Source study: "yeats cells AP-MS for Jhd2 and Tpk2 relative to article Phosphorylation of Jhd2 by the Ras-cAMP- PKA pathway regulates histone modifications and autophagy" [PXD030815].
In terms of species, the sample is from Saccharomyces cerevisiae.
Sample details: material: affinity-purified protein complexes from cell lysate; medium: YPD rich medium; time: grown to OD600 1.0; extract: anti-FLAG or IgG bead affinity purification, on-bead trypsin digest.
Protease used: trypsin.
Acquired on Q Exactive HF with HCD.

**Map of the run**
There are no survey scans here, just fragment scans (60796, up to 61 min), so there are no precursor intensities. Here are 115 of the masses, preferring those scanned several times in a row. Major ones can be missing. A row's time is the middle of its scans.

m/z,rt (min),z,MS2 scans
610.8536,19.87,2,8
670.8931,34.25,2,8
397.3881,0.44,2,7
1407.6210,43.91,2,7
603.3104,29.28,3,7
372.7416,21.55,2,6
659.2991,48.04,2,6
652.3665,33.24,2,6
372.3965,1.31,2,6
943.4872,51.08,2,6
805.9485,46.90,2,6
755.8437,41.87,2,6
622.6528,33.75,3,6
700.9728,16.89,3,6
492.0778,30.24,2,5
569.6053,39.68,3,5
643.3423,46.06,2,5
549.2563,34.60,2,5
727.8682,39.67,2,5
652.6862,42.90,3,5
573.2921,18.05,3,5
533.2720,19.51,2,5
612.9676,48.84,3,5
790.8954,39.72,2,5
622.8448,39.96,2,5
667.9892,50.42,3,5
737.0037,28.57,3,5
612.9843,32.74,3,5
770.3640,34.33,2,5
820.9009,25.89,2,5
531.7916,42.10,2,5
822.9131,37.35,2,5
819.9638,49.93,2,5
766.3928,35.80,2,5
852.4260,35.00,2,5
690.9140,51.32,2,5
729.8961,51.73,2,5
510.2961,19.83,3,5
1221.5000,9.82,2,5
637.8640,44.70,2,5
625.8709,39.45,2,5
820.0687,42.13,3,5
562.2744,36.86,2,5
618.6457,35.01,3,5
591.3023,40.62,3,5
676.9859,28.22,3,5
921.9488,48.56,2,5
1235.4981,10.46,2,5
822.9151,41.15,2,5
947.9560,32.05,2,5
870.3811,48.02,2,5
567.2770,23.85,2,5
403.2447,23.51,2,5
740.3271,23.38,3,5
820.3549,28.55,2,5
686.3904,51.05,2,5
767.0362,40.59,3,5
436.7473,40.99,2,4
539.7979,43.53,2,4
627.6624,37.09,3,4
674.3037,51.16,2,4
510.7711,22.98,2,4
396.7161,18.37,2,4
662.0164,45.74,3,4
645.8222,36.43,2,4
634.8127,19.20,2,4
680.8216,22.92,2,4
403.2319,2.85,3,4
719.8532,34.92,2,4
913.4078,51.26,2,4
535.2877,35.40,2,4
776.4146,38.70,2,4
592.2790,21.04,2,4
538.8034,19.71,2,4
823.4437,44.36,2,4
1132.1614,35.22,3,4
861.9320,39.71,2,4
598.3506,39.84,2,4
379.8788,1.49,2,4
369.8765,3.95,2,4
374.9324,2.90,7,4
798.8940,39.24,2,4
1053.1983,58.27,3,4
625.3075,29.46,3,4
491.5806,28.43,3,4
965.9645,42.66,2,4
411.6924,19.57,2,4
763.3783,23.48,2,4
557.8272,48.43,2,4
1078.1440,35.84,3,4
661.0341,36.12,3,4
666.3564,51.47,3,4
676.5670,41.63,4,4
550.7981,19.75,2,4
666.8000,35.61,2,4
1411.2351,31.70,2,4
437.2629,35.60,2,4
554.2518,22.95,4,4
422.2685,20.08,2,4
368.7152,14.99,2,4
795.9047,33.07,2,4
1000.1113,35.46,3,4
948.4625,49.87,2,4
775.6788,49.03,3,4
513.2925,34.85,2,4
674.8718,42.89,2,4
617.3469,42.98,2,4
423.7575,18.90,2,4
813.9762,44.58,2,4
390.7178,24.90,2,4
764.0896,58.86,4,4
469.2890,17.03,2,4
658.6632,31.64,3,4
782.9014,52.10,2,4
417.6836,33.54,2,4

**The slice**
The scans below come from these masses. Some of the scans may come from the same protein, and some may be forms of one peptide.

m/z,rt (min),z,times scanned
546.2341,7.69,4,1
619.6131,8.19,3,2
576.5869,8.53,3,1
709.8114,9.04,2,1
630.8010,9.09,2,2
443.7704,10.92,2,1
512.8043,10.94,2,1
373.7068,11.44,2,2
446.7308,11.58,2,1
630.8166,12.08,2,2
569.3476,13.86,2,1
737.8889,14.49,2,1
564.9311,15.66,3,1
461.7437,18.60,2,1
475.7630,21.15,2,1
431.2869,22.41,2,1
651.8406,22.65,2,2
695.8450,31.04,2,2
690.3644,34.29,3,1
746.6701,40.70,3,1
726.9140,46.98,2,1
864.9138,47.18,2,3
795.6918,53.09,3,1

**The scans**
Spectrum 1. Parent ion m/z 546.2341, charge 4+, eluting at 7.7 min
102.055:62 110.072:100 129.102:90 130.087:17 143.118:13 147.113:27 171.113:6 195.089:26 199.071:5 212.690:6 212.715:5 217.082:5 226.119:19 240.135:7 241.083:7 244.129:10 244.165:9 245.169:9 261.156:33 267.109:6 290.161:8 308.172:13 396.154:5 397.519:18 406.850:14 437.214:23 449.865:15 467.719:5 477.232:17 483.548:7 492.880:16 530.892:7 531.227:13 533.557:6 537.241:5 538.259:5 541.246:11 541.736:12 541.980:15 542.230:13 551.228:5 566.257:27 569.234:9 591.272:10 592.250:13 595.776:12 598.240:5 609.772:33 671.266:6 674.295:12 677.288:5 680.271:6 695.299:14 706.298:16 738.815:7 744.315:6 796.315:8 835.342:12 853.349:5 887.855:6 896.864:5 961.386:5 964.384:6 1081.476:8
Annotated peaks: immonium E = 102.06, immonium H = 110.07, y1-H2O+ = 129.10, y1-NH3+ = 130.09, int(GL-CO) = 143.12, y1+ = 147.11, int(GL) = 171.11, b2+ = 195.09, int(SE-H2O) = 199.07, int(SE) = 217.08, y2-NH3+ = 244.13, y2+ = 261.16, int(EH) = 267.11, b3-H2O+ = 290.16, b3+ = 308.17, int(EEH) = 396.15, b10+++ = 406.85, b4+ = 437.21, b11+++ = 449.87, b8-H2O++ = 467.72, y4+ = 477.23, b12+++ = 492.88, b13+++ = 531.23, a5+ = 538.26, b9++ = 541.25, precursor-H2O++++ = 541.74, precursor-NH3++++ = 541.98, precursor-NH3++++ M+1 = 542.23, y9++ = 551.23, b5+ = 566.26, b14+++ = 569.23, y5+ = 591.27, b15+++ = 598.24, b10++ = 609.77, y11-H2O++ = 671.27, b11++ = 674.30, b6-H2O+ = 677.29, y11++ = 680.27, b6+ = 695.30, y6+ = 706.30, b12++ = 738.82, y12++ = 744.32, y7+ = 835.34, b14++ = 853.35, b15-H2O++ = 887.86, b15++ = 896.86, b16++ = 961.39, y8+ = 964.38, b9+ = 1081.48
Leading candidate: HGLEEEKEEHEEN(+0.98)NSENK
Chance of being right: 70%
Other contenders: HGLEEEKEEHEENN(+0.98)SENK (25%)
The site of the modification is ambiguous.

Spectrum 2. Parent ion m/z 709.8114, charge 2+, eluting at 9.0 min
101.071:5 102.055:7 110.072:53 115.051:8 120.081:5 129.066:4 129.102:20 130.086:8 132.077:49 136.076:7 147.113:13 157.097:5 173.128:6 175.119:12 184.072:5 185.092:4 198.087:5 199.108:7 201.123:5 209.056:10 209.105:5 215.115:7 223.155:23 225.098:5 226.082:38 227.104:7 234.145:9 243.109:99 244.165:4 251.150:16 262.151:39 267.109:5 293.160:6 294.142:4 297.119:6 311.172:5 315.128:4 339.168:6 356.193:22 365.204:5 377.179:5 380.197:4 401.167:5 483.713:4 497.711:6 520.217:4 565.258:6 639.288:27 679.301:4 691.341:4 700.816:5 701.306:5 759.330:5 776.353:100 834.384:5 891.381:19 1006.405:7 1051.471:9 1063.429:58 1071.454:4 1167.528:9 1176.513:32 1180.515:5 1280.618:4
Annotated peaks: immonium Q = 101.07, y1+ = 175.12, a2+ = 215.12, b2-H2O+ = 225.10, b2-NH3+ = 226.08, b2+ = 243.11, y2+ = 262.15, b3-NH3+ = 339.17, b3+ = 356.19, y3+ = 377.18, int(IGDD) = 401.17, y5+ = 565.26, y6+ = 679.30, y7-NH3+ = 759.33, y7+ = 776.35, y8+ = 891.38, y9+ = 1006.41, y10+ = 1063.43, y11+ = 1176.51
Leading candidate: NQIGDDPNSTDSR
Chance of being right: 99%

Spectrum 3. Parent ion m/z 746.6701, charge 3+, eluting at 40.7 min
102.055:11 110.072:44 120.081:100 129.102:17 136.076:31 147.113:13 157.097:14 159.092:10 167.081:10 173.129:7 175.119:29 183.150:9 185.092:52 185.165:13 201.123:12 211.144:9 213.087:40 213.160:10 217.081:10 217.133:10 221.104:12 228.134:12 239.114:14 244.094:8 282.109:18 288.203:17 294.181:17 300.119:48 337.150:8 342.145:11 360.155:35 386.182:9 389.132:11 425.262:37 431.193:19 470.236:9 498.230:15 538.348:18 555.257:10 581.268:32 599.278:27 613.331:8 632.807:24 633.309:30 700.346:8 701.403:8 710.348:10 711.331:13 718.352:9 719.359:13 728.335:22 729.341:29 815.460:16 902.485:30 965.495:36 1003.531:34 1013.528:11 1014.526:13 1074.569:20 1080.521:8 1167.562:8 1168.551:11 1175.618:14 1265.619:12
Annotated peaks: immonium E = 102.06, immonium H = 110.07, immonium F = 120.08, immonium Y = 136.08, y1+ = 175.12, a2+ = 185.09, b2+ = 213.09, int(DT) = 217.08, y2+ = 288.20, b3-H2O+ = 342.15, b3+ = 360.16, int(DTGD) = 389.13, y3+ = 425.26, b4+ = 431.19, y4+ = 538.35, y5+ = 701.40, y12++ = 710.35, y6+ = 815.46, y7+ = 902.49, y8+ = 1003.53, y9+ = 1074.57, y10+ = 1175.62
Leading candidate: DPFADTGDDETATSNYIHIR
Chance of being right: 99%

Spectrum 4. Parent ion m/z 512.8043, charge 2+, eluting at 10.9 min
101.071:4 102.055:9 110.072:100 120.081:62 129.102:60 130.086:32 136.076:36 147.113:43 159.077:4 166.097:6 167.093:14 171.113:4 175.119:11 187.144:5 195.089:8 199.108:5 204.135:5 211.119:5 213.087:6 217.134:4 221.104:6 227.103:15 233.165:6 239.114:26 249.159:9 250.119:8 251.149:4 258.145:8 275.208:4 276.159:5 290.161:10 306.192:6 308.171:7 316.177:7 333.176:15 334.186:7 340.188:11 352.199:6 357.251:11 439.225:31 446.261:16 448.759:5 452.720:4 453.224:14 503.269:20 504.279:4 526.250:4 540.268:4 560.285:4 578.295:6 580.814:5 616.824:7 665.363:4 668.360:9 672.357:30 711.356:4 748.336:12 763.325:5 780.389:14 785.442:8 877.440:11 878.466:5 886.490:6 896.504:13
Annotated peaks: immonium E = 102.06, y1-H2O+ = 129.10, y1-NH3+ = 130.09, y1+ = 147.11, y3+ = 357.25, y8++ = 448.76, b6+ = 668.36, y8+ = 896.50
Leading candidate: KPELAEPLK
Chance of being right: 35%

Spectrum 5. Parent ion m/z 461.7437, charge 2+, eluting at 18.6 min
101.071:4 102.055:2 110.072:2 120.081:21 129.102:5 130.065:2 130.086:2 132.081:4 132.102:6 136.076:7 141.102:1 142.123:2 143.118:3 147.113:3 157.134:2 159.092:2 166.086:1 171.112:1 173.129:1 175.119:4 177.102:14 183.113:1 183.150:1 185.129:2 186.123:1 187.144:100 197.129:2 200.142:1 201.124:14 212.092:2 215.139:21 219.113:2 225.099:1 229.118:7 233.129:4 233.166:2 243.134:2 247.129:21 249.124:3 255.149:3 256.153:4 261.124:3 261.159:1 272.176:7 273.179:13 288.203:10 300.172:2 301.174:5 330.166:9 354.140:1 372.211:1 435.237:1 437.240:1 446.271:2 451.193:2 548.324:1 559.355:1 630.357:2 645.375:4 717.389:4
Annotated peaks: immonium E = 102.06, immonium F = 120.08, immonium Y = 136.08, y1+ = 175.12, a2+ = 249.12, y2-NH3+ = 255.15, y2+ = 272.18, y3+ = 435.24, y4+ = 548.32, y5+ = 645.38
Leading candidate: FEPLYPR as its M+1 isotope
Chance of being right: 80%

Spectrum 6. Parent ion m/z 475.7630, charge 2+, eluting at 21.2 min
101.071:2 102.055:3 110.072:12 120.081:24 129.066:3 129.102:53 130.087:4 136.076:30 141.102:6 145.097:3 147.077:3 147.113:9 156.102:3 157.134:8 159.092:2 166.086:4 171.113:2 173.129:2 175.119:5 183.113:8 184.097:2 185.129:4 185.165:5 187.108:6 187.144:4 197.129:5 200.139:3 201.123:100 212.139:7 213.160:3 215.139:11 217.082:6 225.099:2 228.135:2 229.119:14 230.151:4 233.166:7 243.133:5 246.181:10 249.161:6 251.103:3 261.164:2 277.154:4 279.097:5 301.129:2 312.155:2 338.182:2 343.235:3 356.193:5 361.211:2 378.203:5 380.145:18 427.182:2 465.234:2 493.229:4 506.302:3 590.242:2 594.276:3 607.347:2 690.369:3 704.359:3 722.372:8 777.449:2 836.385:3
Annotated peaks: immonium E = 102.06, immonium F = 120.08, y1-H2O+ = 129.10, y1-NH3+ = 130.09, y1+ = 147.11, a2+ = 233.17, y2+ = 246.18, b2+ = 261.16, y3+ = 361.21, y6+ = 690.37
Leading candidate: FIEISDVK
Chance of being right: 90%

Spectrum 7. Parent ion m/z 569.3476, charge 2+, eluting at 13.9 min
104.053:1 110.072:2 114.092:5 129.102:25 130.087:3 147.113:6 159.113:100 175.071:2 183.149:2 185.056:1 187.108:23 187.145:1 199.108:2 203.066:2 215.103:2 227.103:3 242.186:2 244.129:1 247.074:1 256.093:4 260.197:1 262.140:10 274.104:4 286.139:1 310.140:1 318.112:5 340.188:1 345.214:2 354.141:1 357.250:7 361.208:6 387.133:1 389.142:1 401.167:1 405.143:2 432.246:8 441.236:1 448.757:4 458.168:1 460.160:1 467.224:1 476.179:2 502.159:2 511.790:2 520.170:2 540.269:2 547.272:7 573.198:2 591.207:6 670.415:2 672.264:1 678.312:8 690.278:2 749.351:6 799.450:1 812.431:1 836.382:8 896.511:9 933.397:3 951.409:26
Annotated peaks: y1-H2O+ = 129.10, y1-NH3+ = 130.09, y1+ = 147.11, b2+ = 242.19, y2+ = 260.20, y3+ = 357.25, y8++ = 448.76, y6+ = 670.42, y7+ = 799.45, y8+ = 896.51
Leading candidate: LKPELAEPLK
Chance of being right: 90%

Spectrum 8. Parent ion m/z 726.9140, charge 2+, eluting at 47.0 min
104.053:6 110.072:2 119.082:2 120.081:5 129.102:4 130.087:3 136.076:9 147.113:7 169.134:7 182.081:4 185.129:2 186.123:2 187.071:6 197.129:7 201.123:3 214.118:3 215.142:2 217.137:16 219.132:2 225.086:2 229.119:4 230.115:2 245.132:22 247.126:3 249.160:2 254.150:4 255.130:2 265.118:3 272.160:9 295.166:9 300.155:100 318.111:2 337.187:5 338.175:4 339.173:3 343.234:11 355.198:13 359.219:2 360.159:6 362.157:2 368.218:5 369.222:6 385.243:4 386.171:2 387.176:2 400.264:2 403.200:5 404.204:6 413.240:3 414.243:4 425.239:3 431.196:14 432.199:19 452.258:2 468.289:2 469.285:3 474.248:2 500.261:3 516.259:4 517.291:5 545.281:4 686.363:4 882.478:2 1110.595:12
Annotated peaks: immonium F = 120.08, y1-H2O+ = 129.10, y1-NH3+ = 130.09, y1+ = 147.11, y3+ = 343.23, y9++ = 469.29, b4+ = 516.26, b6+ = 686.36, b8+ = 882.48, b10+ = 1110.60
Leading candidate: RFPDGIPVLDPVK
Chance of being right: 90%

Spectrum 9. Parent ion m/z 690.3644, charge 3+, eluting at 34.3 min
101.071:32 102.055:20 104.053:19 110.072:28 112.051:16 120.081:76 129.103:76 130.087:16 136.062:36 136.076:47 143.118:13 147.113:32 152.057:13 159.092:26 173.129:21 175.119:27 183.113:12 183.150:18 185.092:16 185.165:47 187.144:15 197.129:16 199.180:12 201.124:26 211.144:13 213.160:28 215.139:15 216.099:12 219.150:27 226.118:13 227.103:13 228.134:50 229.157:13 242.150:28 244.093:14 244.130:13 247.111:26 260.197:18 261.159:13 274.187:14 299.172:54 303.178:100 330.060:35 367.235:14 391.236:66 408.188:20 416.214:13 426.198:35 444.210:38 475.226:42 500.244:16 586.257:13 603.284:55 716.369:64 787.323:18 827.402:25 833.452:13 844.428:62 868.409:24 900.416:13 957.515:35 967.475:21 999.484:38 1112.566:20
Annotated peaks: immonium Q = 101.07, immonium E = 102.06, immonium M = 104.05, y1+ = 175.12, a2+ = 185.17, b2+ = 213.16, int(LQG) = 299.17, y2+ = 303.18, y4+ = 475.23, b9++ = 500.24, y5-NH3+ = 586.26, y5+ = 603.28, y6+ = 716.37, y7-NH3+ = 827.40, y7+ = 844.43, y8+ = 957.52, b9+ = 999.48, b10+ = 1112.57
Leading candidate: IVKDPEMGEIIQLQGDQR
Chance of being right: 99%

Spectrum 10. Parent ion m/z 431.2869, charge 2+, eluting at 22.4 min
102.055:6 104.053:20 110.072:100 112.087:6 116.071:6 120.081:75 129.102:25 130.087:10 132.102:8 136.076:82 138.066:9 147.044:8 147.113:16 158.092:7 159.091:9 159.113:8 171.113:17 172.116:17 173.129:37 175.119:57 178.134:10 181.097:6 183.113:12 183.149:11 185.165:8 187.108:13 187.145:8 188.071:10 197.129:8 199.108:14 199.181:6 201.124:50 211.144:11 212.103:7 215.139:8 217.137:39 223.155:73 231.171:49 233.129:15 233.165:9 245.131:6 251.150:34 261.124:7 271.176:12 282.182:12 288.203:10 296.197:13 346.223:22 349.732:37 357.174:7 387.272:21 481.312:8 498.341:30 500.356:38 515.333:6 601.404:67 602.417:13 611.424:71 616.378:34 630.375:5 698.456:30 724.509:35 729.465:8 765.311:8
Annotated peaks: immonium H = 110.07, immonium R-NH3 = 112.09, y1-NH3+ = 158.09, y1+ = 175.12, a2+ = 223.16, b2+ = 251.15, y2-NH3+ = 271.18, y2+ = 288.20, b3-H2O+ = 346.22, y4-NH3+ = 481.31, y4+ = 498.34, y5+ = 611.42, y6+ = 724.51
Leading candidate: HILPLLR
Chance of being right: 99%

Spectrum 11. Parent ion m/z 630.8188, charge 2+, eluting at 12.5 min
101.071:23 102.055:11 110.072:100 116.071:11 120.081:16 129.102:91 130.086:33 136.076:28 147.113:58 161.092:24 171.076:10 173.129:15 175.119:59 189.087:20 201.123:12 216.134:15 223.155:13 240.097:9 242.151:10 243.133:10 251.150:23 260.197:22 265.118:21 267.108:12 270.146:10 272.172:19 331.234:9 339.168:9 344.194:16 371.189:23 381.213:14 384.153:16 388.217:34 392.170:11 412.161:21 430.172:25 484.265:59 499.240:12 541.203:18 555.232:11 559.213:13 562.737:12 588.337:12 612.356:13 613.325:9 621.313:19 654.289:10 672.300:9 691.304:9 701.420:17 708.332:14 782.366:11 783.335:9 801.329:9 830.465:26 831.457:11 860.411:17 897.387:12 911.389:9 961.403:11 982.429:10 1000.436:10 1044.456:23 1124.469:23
Annotated peaks: immonium Q = 101.07, a1+ = 102.06, immonium H = 110.07, y1-H2O+ = 129.10, y1-NH3+ = 130.09, immonium Y = 136.08, y1+ = 147.11, int(EI) = 243.13, y2+ = 260.20, a2+ = 265.12, int(HE) = 267.11, y3+ = 331.23, b6-H2O++ = 392.17, b3-H2O+ = 412.16, b3+ = 430.17, y8++ = 484.27, b4-H2O+ = 541.20, b4+ = 559.21, y5+ = 588.34, precursor-H2O++ = 621.31, b5-H2O+ = 654.29, b5+ = 672.30, y6+ = 701.42, b6-H2O+ = 783.34, y7+ = 830.47, b7-H2O+ = 911.39, b8-H2O+ = 982.43, b8+ = 1000.44
Leading candidate: EYHEIEQAIK as its M+1 isotope
Chance of being right: 99%

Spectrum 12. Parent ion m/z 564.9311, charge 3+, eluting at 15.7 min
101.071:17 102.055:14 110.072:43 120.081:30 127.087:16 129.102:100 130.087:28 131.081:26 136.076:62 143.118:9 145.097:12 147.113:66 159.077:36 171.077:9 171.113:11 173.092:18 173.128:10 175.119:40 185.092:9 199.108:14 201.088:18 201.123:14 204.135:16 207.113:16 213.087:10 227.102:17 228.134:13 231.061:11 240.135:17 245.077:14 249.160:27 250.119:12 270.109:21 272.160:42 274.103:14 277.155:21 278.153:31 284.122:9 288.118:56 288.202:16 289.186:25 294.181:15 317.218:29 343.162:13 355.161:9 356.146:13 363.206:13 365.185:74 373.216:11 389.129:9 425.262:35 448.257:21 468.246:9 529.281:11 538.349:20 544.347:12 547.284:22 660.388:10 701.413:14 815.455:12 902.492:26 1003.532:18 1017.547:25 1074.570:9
Against scan 3, this peptide measures about 545.22 Da lighter. Recurring here: that scan's y2+, y3+, y4+, y5+, y6+, y7+, y8+ and y9+.
Annotated peaks: immonium E = 102.06, immonium H = 110.07, a2+ = 131.08, immonium Y = 136.08, b2+ = 159.08, y1+ = 175.12, b3+ = 274.10, y2+ = 288.20, b4+ = 389.13, y3+ = 425.26, y9-NH3++ = 529.28, y4+ = 538.35, y5+ = 701.41, y6+ = 815.46, y7+ = 902.49, y8+ = 1003.53, y9+ = 1074.57
Leading candidate: TGDDETATSNYIHIR
Chance of being right: 99%

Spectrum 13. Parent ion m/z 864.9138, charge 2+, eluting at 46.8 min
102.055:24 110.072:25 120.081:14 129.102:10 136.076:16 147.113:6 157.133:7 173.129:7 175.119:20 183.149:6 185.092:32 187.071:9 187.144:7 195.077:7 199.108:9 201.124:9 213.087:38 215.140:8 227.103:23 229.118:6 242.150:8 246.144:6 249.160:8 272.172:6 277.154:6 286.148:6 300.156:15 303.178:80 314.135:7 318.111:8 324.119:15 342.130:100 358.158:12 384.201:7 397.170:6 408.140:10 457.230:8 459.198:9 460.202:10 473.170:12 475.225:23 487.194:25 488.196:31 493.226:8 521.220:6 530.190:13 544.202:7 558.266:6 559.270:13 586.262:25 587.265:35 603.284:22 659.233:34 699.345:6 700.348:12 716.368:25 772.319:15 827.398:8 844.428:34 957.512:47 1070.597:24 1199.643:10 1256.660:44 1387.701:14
Relative to scan 9, the neutral mass is about 340.26 Da lighter. The peaks in common include scan 9's y1+, y2+, y4+, y5+, y6+, y7+ and y8+. Shifted by that mass: that scan's b9+ to 659.23 (b6+ here), b10+ to 772.32 (b7+ here).
Annotated peaks: immonium E = 102.06, y1+ = 175.12, a2+ = 185.09, int(GE) = 187.07, b2-H2O+ = 195.08, int(PE-CO) = 199.11, b2+ = 213.09, int(PE) = 227.10, int(IQ) = 242.15, y2-NH3+ = 286.15, int(GEI) = 300.16, y2+ = 303.18, a3+ = 314.14, int(EMG) = 318.11, b3-H2O+ = 324.12, b3+ = 342.13, b4+ = 473.17, y4+ = 475.23, b5+ = 530.19, y5-NH3+ = 586.26, y5+ = 603.28, b6+ = 659.23, y6-NH3+ = 699.35, y6+ = 716.37, b7+ = 772.32, y7-NH3+ = 827.40, y7+ = 844.43, y8+ = 957.51, y9+ = 1070.60, y10+ = 1199.64, y11+ = 1256.66, y12+ = 1387.70
Leading candidate: DPEMGEIIQLQGDQR
Chance of being right: 99%

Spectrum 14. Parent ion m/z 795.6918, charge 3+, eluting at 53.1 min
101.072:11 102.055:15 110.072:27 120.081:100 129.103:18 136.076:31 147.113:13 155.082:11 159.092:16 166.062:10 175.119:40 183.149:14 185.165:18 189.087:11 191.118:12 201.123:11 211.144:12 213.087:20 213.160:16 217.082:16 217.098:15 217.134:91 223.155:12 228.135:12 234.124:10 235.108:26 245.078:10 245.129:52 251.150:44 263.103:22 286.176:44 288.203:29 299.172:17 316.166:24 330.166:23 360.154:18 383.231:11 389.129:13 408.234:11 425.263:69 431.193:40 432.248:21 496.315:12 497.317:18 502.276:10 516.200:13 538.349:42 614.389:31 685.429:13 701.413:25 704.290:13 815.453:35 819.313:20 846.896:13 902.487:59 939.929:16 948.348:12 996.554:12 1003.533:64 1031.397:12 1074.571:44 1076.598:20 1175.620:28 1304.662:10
Relative to scan 3, this peptide measures about 147.07 Da heavier. Recurring here: scan 3's y3+, y4+, y5+, y6+, y7+, y8+, y9+ and y10+. Shifted by that mass: that scan's b2+ to 360.15 (b3+ here).
Annotated peaks: immonium E = 102.06, immonium H = 110.07, immonium F = 120.08, immonium Y = 136.08, y1+ = 175.12, int(TS) = 189.09, int(DP) = 213.09, int(DT) = 217.08, int(PF-CO) = 217.13, int(IH-CO) = 223.16, a2+ = 235.11, int(DE) = 245.08, int(PF) = 245.13, int(IH) = 251.15, b2+ = 263.10, y2+ = 288.20, int(PFA) = 316.17, b3+ = 360.15, int(DTGD) = 389.13, y6++ = 408.23, y3+ = 425.26, int(DPFA) = 431.19, y4+ = 538.35, y5+ = 701.41, y6+ = 815.45, y15++ = 846.90, y7+ = 902.49, y17++ = 939.93, y8+ = 1003.53, y9+ = 1074.57, y10+ = 1175.62, y11+ = 1304.66
Leading candidate: FDPFADTGDDETATSNYIHIR
Chance of being right: 99%

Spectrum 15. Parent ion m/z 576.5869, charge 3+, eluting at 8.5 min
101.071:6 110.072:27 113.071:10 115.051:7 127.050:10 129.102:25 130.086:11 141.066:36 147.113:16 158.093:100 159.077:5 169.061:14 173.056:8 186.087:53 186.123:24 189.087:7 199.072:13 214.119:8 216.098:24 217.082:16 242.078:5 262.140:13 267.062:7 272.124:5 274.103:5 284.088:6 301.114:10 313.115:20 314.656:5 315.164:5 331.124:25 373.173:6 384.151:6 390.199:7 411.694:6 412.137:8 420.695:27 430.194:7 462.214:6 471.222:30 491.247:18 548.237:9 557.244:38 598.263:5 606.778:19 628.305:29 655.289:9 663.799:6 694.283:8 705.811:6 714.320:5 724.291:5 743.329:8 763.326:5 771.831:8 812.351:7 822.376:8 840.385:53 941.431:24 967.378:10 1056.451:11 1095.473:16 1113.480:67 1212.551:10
Annotated peaks: immonium Q = 101.07, immonium H = 110.07, y1-H2O+ = 129.10, y1-NH3+ = 130.09, y1+ = 147.11, a2+ = 158.09, b2-NH3+ = 169.06, int(GD) = 173.06, b2+ = 186.09, int(NV-CO) = 186.12, int(DT-CO) = 189.09, int(DT-H2O) = 199.07, int(NV) = 214.12, int(TN) = 216.10, int(DT) = 217.08, y2+ = 262.14, int(VGD) = 272.12, int(GDT) = 274.10, b3-NH3+ = 284.09, b3+ = 301.11, int(DTN-H2O) = 313.12, y5++ = 314.66, int(TNV) = 315.16, int(DTN) = 331.12, y3-NH3+ = 373.17, b4-H2O+ = 384.15, y3+ = 390.20, y7-H2O++ = 411.69, y7++ = 420.70, int(DTNV) = 430.19, y8-H2O++ = 462.21, y8++ = 471.22, y4+ = 491.25, y10-H2O++ = 548.24, y10++ = 557.24, y11-NH3++ = 598.26, y11++ = 606.78, y5+ = 628.31, y12-NH3++ = 655.29, y12++ = 663.80, int(PDHTQD) = 694.28, y13-NH3++ = 705.81, y13++ = 714.32, y6+ = 743.33, y14-NH3++ = 763.33, y14++ = 771.83, y7-H2O+ = 822.38, y7+ = 840.39, y8+ = 941.43, y9+ = 1056.45, y10-H2O+ = 1095.47, y10+ = 1113.48, y11+ = 1212.55
Leading candidate: NADTNVGDTPDHTQDK
Chance of being right: 99%

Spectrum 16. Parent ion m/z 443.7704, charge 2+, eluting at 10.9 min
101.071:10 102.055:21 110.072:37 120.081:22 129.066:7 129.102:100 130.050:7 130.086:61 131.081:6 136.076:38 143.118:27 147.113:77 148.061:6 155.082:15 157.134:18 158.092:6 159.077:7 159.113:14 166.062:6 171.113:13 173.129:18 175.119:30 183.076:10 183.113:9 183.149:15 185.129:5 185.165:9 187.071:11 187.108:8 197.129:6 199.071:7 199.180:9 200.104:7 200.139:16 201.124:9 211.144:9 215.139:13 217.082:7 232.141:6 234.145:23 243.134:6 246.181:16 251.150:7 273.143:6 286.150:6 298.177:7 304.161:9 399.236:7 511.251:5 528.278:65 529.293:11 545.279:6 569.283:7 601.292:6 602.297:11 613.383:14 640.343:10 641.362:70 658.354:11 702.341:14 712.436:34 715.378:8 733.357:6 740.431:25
Annotated peaks: immonium E = 102.06, y1-H2O+ = 129.10, y1-NH3+ = 130.09, y1+ = 147.11, y2+ = 246.18, b3+ = 399.24, b4-NH3+ = 511.25, b4+ = 528.28, b5+ = 641.36, a6+ = 712.44, b6+ = 740.43
Leading candidate: RLEELVK
Chance of being right: 90%

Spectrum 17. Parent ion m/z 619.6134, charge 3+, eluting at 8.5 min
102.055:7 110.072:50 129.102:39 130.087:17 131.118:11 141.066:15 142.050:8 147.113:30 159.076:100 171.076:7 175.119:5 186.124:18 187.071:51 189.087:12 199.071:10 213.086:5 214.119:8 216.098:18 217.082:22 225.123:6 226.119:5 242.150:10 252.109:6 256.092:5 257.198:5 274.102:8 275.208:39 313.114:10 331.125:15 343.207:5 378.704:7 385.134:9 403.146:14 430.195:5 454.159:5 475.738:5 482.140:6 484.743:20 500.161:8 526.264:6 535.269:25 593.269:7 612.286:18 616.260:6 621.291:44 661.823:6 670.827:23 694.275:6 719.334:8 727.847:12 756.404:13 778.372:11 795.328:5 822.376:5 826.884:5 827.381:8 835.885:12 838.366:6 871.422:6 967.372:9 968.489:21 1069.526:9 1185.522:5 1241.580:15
Annotated peaks: immonium H = 110.07, y1-H2O+ = 129.10, y1-NH3+ = 130.09, y1+ = 147.11, a2+ = 159.08, int(NV-CO) = 186.12, b2+ = 187.07, int(DT-CO) = 189.09, int(DT-H2O) = 199.07, int(PD) = 213.09, int(NV) = 214.12, int(TN) = 216.10, int(DT) = 217.08, y2-H2O+ = 257.20, a3+ = 274.10, y2+ = 275.21, int(DTN-H2O) = 313.11, int(DTN) = 331.13, y6++ = 378.70, b4-H2O+ = 385.13, b4+ = 403.15, int(DTNV) = 430.20, y8-H2O++ = 475.74, y8++ = 484.74, b5-NH3+ = 500.16, y9-H2O++ = 526.26, y9++ = 535.27, y11-H2O++ = 612.29, b6+ = 616.26, y11++ = 621.29, y12-H2O++ = 661.82, y12++ = 670.83, int(PDHTQD) = 694.28, y13-NH3++ = 719.33, y13++ = 727.85, y6+ = 756.40, y14++ = 778.37, y15-H2O++ = 826.88, y15-H2O++ M+1 = 827.38, y15++ = 835.89, y7+ = 871.42, y8+ = 968.49, y9+ = 1069.53, y11+ = 1241.58
Leading candidate: N(+0.98)ADTNVGDTPDHTQDKK
Chance of being right: 95%

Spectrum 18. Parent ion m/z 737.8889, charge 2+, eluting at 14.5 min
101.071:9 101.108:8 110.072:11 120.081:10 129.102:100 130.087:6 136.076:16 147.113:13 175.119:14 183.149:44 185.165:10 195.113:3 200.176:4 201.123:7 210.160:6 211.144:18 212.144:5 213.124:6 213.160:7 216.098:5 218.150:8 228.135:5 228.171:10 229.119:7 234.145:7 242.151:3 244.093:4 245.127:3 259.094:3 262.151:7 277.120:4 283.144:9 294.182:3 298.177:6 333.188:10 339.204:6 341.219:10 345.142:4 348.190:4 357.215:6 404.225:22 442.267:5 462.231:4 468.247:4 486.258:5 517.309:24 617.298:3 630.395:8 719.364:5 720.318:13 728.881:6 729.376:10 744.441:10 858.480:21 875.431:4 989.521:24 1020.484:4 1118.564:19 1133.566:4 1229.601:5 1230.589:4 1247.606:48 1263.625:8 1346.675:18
Annotated peaks: a1+ = 101.11, y1+ = 175.12, a2+ = 200.18, int(VE-CO) = 201.12, b2-H2O+ = 210.16, b2-NH3+ = 211.14, int(NI) = 228.14, b2+ = 228.17, int(VE) = 229.12, y2-NH3+ = 245.13, int(EE) = 259.09, y2+ = 262.15, y3+ = 333.19, b3-H2O+ = 339.20, int(NII) = 341.22, b3+ = 357.22, y4+ = 404.23, b4-H2O+ = 468.25, b4+ = 486.26, y5+ = 517.31, b5+ = 617.30, y6+ = 630.40, precursor-H2O++ = 728.88, precursor-NH3++ = 729.38, y7+ = 744.44, y8+ = 858.48, y9+ = 989.52, y10+ = 1118.56, y11-H2O+ = 1229.60, y11-NH3+ = 1230.59, y11+ = 1247.61, y12+ = 1346.68
Leading candidate: KVEEMNNIIAASR
Chance of being right: 99%

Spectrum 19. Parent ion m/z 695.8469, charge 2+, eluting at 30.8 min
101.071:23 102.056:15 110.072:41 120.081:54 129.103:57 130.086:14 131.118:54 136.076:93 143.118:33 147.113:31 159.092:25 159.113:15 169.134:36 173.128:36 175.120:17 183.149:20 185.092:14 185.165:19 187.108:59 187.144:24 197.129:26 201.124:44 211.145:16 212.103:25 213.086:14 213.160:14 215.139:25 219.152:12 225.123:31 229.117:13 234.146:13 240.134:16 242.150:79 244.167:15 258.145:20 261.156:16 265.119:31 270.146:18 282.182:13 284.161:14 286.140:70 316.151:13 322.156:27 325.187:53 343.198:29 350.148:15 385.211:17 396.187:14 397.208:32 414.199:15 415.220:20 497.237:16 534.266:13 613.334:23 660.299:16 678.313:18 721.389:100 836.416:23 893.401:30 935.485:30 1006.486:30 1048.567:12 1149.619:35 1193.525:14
Annotated peaks: immonium E = 102.06, y1-H2O+ = 129.10, y1-NH3+ = 130.09, y1+ = 147.11, immonium W = 159.09, a3+ = 258.15, y2+ = 261.16, b3+ = 286.14, b4+ = 385.21, y4+ = 534.27, y7+ = 893.40, y8+ = 1006.49
Leading candidate: GDLVITEESWNK
Chance of being right: 90%

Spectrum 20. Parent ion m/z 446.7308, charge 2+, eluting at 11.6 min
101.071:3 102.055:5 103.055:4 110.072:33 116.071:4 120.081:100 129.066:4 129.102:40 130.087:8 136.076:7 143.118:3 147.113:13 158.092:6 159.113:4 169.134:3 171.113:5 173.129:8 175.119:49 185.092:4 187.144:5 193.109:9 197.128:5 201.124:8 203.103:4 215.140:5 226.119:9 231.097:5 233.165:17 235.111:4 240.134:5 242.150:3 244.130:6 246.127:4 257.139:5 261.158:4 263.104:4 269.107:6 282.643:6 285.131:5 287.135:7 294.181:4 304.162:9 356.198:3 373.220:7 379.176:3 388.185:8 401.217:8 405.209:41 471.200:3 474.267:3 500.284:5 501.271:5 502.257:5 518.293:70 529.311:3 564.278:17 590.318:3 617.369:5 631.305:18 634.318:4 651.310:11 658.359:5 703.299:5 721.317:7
Annotated peaks: a2+ = 101.07, immonium E = 102.06, b2+ = 129.07, immonium Y = 136.08, y1-NH3+ = 158.09, y1+ = 175.12, b3+ = 242.15, y4++ = 282.64, y2-NH3+ = 287.14, y2+ = 304.16, y4+ = 564.28, y5+ = 651.31
Leading candidate: AGLSPYER
Chance of being right: 98%

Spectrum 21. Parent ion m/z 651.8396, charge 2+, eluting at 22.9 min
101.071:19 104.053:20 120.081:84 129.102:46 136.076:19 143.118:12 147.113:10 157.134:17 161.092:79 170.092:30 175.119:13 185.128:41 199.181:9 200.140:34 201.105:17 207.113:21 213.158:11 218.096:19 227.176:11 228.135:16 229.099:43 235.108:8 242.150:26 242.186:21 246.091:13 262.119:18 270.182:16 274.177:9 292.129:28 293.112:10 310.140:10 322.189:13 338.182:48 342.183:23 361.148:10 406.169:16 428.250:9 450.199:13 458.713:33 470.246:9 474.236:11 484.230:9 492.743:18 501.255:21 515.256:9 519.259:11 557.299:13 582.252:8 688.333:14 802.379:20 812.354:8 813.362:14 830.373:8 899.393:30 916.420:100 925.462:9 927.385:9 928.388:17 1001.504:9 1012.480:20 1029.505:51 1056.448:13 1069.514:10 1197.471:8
Annotated peaks: immonium M = 104.05, y2+ = 161.09, b2+ = 200.14, y3+ = 274.18, b4+ = 428.25, b8-NH3++ = 450.20, b8++ = 458.71, b9++ = 515.26, b5+ = 557.30, b6+ = 688.33, b7+ = 802.38, b8-NH3+ = 899.39, b8+ = 916.42, a9+ = 1001.50, b9-NH3+ = 1012.48, b9+ = 1029.51
Leading candidate: AKVEEMNNIIAA
Chance of being right: 99%

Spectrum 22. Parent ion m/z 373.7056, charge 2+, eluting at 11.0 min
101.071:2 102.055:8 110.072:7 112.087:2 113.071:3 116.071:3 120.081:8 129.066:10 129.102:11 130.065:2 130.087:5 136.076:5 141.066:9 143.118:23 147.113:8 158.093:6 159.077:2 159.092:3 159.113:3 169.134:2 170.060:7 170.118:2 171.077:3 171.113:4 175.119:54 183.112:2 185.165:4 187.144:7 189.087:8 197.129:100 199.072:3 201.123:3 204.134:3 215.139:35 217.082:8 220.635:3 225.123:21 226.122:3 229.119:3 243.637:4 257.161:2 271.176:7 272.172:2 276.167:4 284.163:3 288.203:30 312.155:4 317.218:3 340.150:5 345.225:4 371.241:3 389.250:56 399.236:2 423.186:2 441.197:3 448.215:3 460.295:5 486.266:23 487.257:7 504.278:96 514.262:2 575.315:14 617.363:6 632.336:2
Annotated peaks: a1+ = 102.06, y1-H2O+ = 129.10, y1-NH3+ = 130.09, y1+ = 147.11, y2+ = 204.13, a2+ = 215.14, b2-H2O+ = 225.12, y5-H2O++ = 243.64, b3-H2O+ = 312.16, y4-H2O+ = 399.24, y5-H2O+ = 486.27, y5-NH3+ = 487.26, y5+ = 504.28, y6+ = 617.36
Leading candidate: EISVNGK
Chance of being right: 90%

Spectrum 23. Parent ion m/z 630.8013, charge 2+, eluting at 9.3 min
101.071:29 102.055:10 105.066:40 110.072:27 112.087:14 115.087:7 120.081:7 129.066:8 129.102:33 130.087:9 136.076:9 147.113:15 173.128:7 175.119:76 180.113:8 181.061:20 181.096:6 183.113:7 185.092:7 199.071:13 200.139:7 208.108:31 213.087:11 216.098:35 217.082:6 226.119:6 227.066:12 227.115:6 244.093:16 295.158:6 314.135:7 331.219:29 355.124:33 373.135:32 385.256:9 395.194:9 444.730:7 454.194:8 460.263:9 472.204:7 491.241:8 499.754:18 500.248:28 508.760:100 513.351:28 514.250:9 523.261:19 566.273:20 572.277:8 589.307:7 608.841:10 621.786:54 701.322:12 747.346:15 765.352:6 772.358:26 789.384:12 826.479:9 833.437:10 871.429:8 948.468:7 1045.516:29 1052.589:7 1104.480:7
Annotated peaks: immonium Q = 101.07, immonium E = 102.06, y1-H2O+ = 129.10, y1-NH3+ = 130.09, y1+ = 147.11, b2-NH3+ = 199.07, b2+ = 216.10, y9++ = 523.26, y7+ = 833.44, y8+ = 948.47, y9+ = 1045.52
Leading candidate: SQPDTSLQEQK
Chance of being right: 90%

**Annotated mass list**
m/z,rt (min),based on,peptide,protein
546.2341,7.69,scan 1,HGLEEEKEEHEEN(+0.98)NSENK (site uncertain),MTR4
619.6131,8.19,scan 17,N(+0.98)ADTNVGDTPDHTQDKK,MTR4
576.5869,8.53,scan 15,NADTNVGDTPDHTQDK,MTR4
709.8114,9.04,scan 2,NQIGDDPNSTDSR,MTR4
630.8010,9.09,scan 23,SQPDTSLQEQK,SMI1
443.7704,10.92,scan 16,RLEELVK,MTR4
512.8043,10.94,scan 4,KPELAEPLK (only a guess),"MTR4, if the peptide is right"
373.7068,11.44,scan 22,EISVNGK,MTR4
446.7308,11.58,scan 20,AGLSPYER,RPL36B (or a close relative)
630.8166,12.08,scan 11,EYHEIEQAIK as its M+1 isotope,MTR4
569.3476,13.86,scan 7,LKPELAEPLK,MTR4
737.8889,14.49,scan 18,KVEEMNNIIAASR,RPL36B (or a close relative)
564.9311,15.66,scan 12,TGDDETATSNYIHIR,SUI1
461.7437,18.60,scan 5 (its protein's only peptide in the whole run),FEPLYPR as its M+1 isotope (uncertain),"PRP8, if the peptide is right (rests on one peptide)"
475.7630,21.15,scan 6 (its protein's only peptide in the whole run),FIEISDVK,PRP8 (rests on one peptide)
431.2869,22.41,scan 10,HILPLLR,MTR4
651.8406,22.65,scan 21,AKVEEMNNIIAA,RPL36B (or a close relative)
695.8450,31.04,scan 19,GDLVITEESWNK,ARI1
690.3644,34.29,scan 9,IVKDPEMGEIIQLQGDQR,SUI1
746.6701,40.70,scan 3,DPFADTGDDETATSNYIHIR,SUI1
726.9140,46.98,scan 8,RFPDGIPVLDPVK,MTR4
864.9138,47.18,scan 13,DPEMGEIIQLQGDQR,SUI1
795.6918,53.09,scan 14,FDPFADTGDDETATSNYIHIR,SUI1

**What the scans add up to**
- Scans 1, 2, 7, 8, 10, 11, 15, 16, 17 and 22: 10 peptides of ATP-dependent RNA helicase DOB1 (MTR4, P47047). These scans cover residues 26-60, 362-374, 463-469, 645-654, 681-687, 800-812, 955-964 and 1030-1036 of its 1073 residues. Scan 4 may belong here too.
- Scans 3, 9, 12, 13 and 14: 5 peptides of Eukaryotic translation initiation factor eIF-1 (SUI1, P32911). These scans cover residues 9-29 and 68-85 of its 108 residues.
- Scans 18, 20 and 21: 3 peptides of Large ribosomal subunit protein eL36B (RPL36B, O14455). These scans cover residues 48-55 and 85-98 of its 100 residues. Each could also come from a close relative.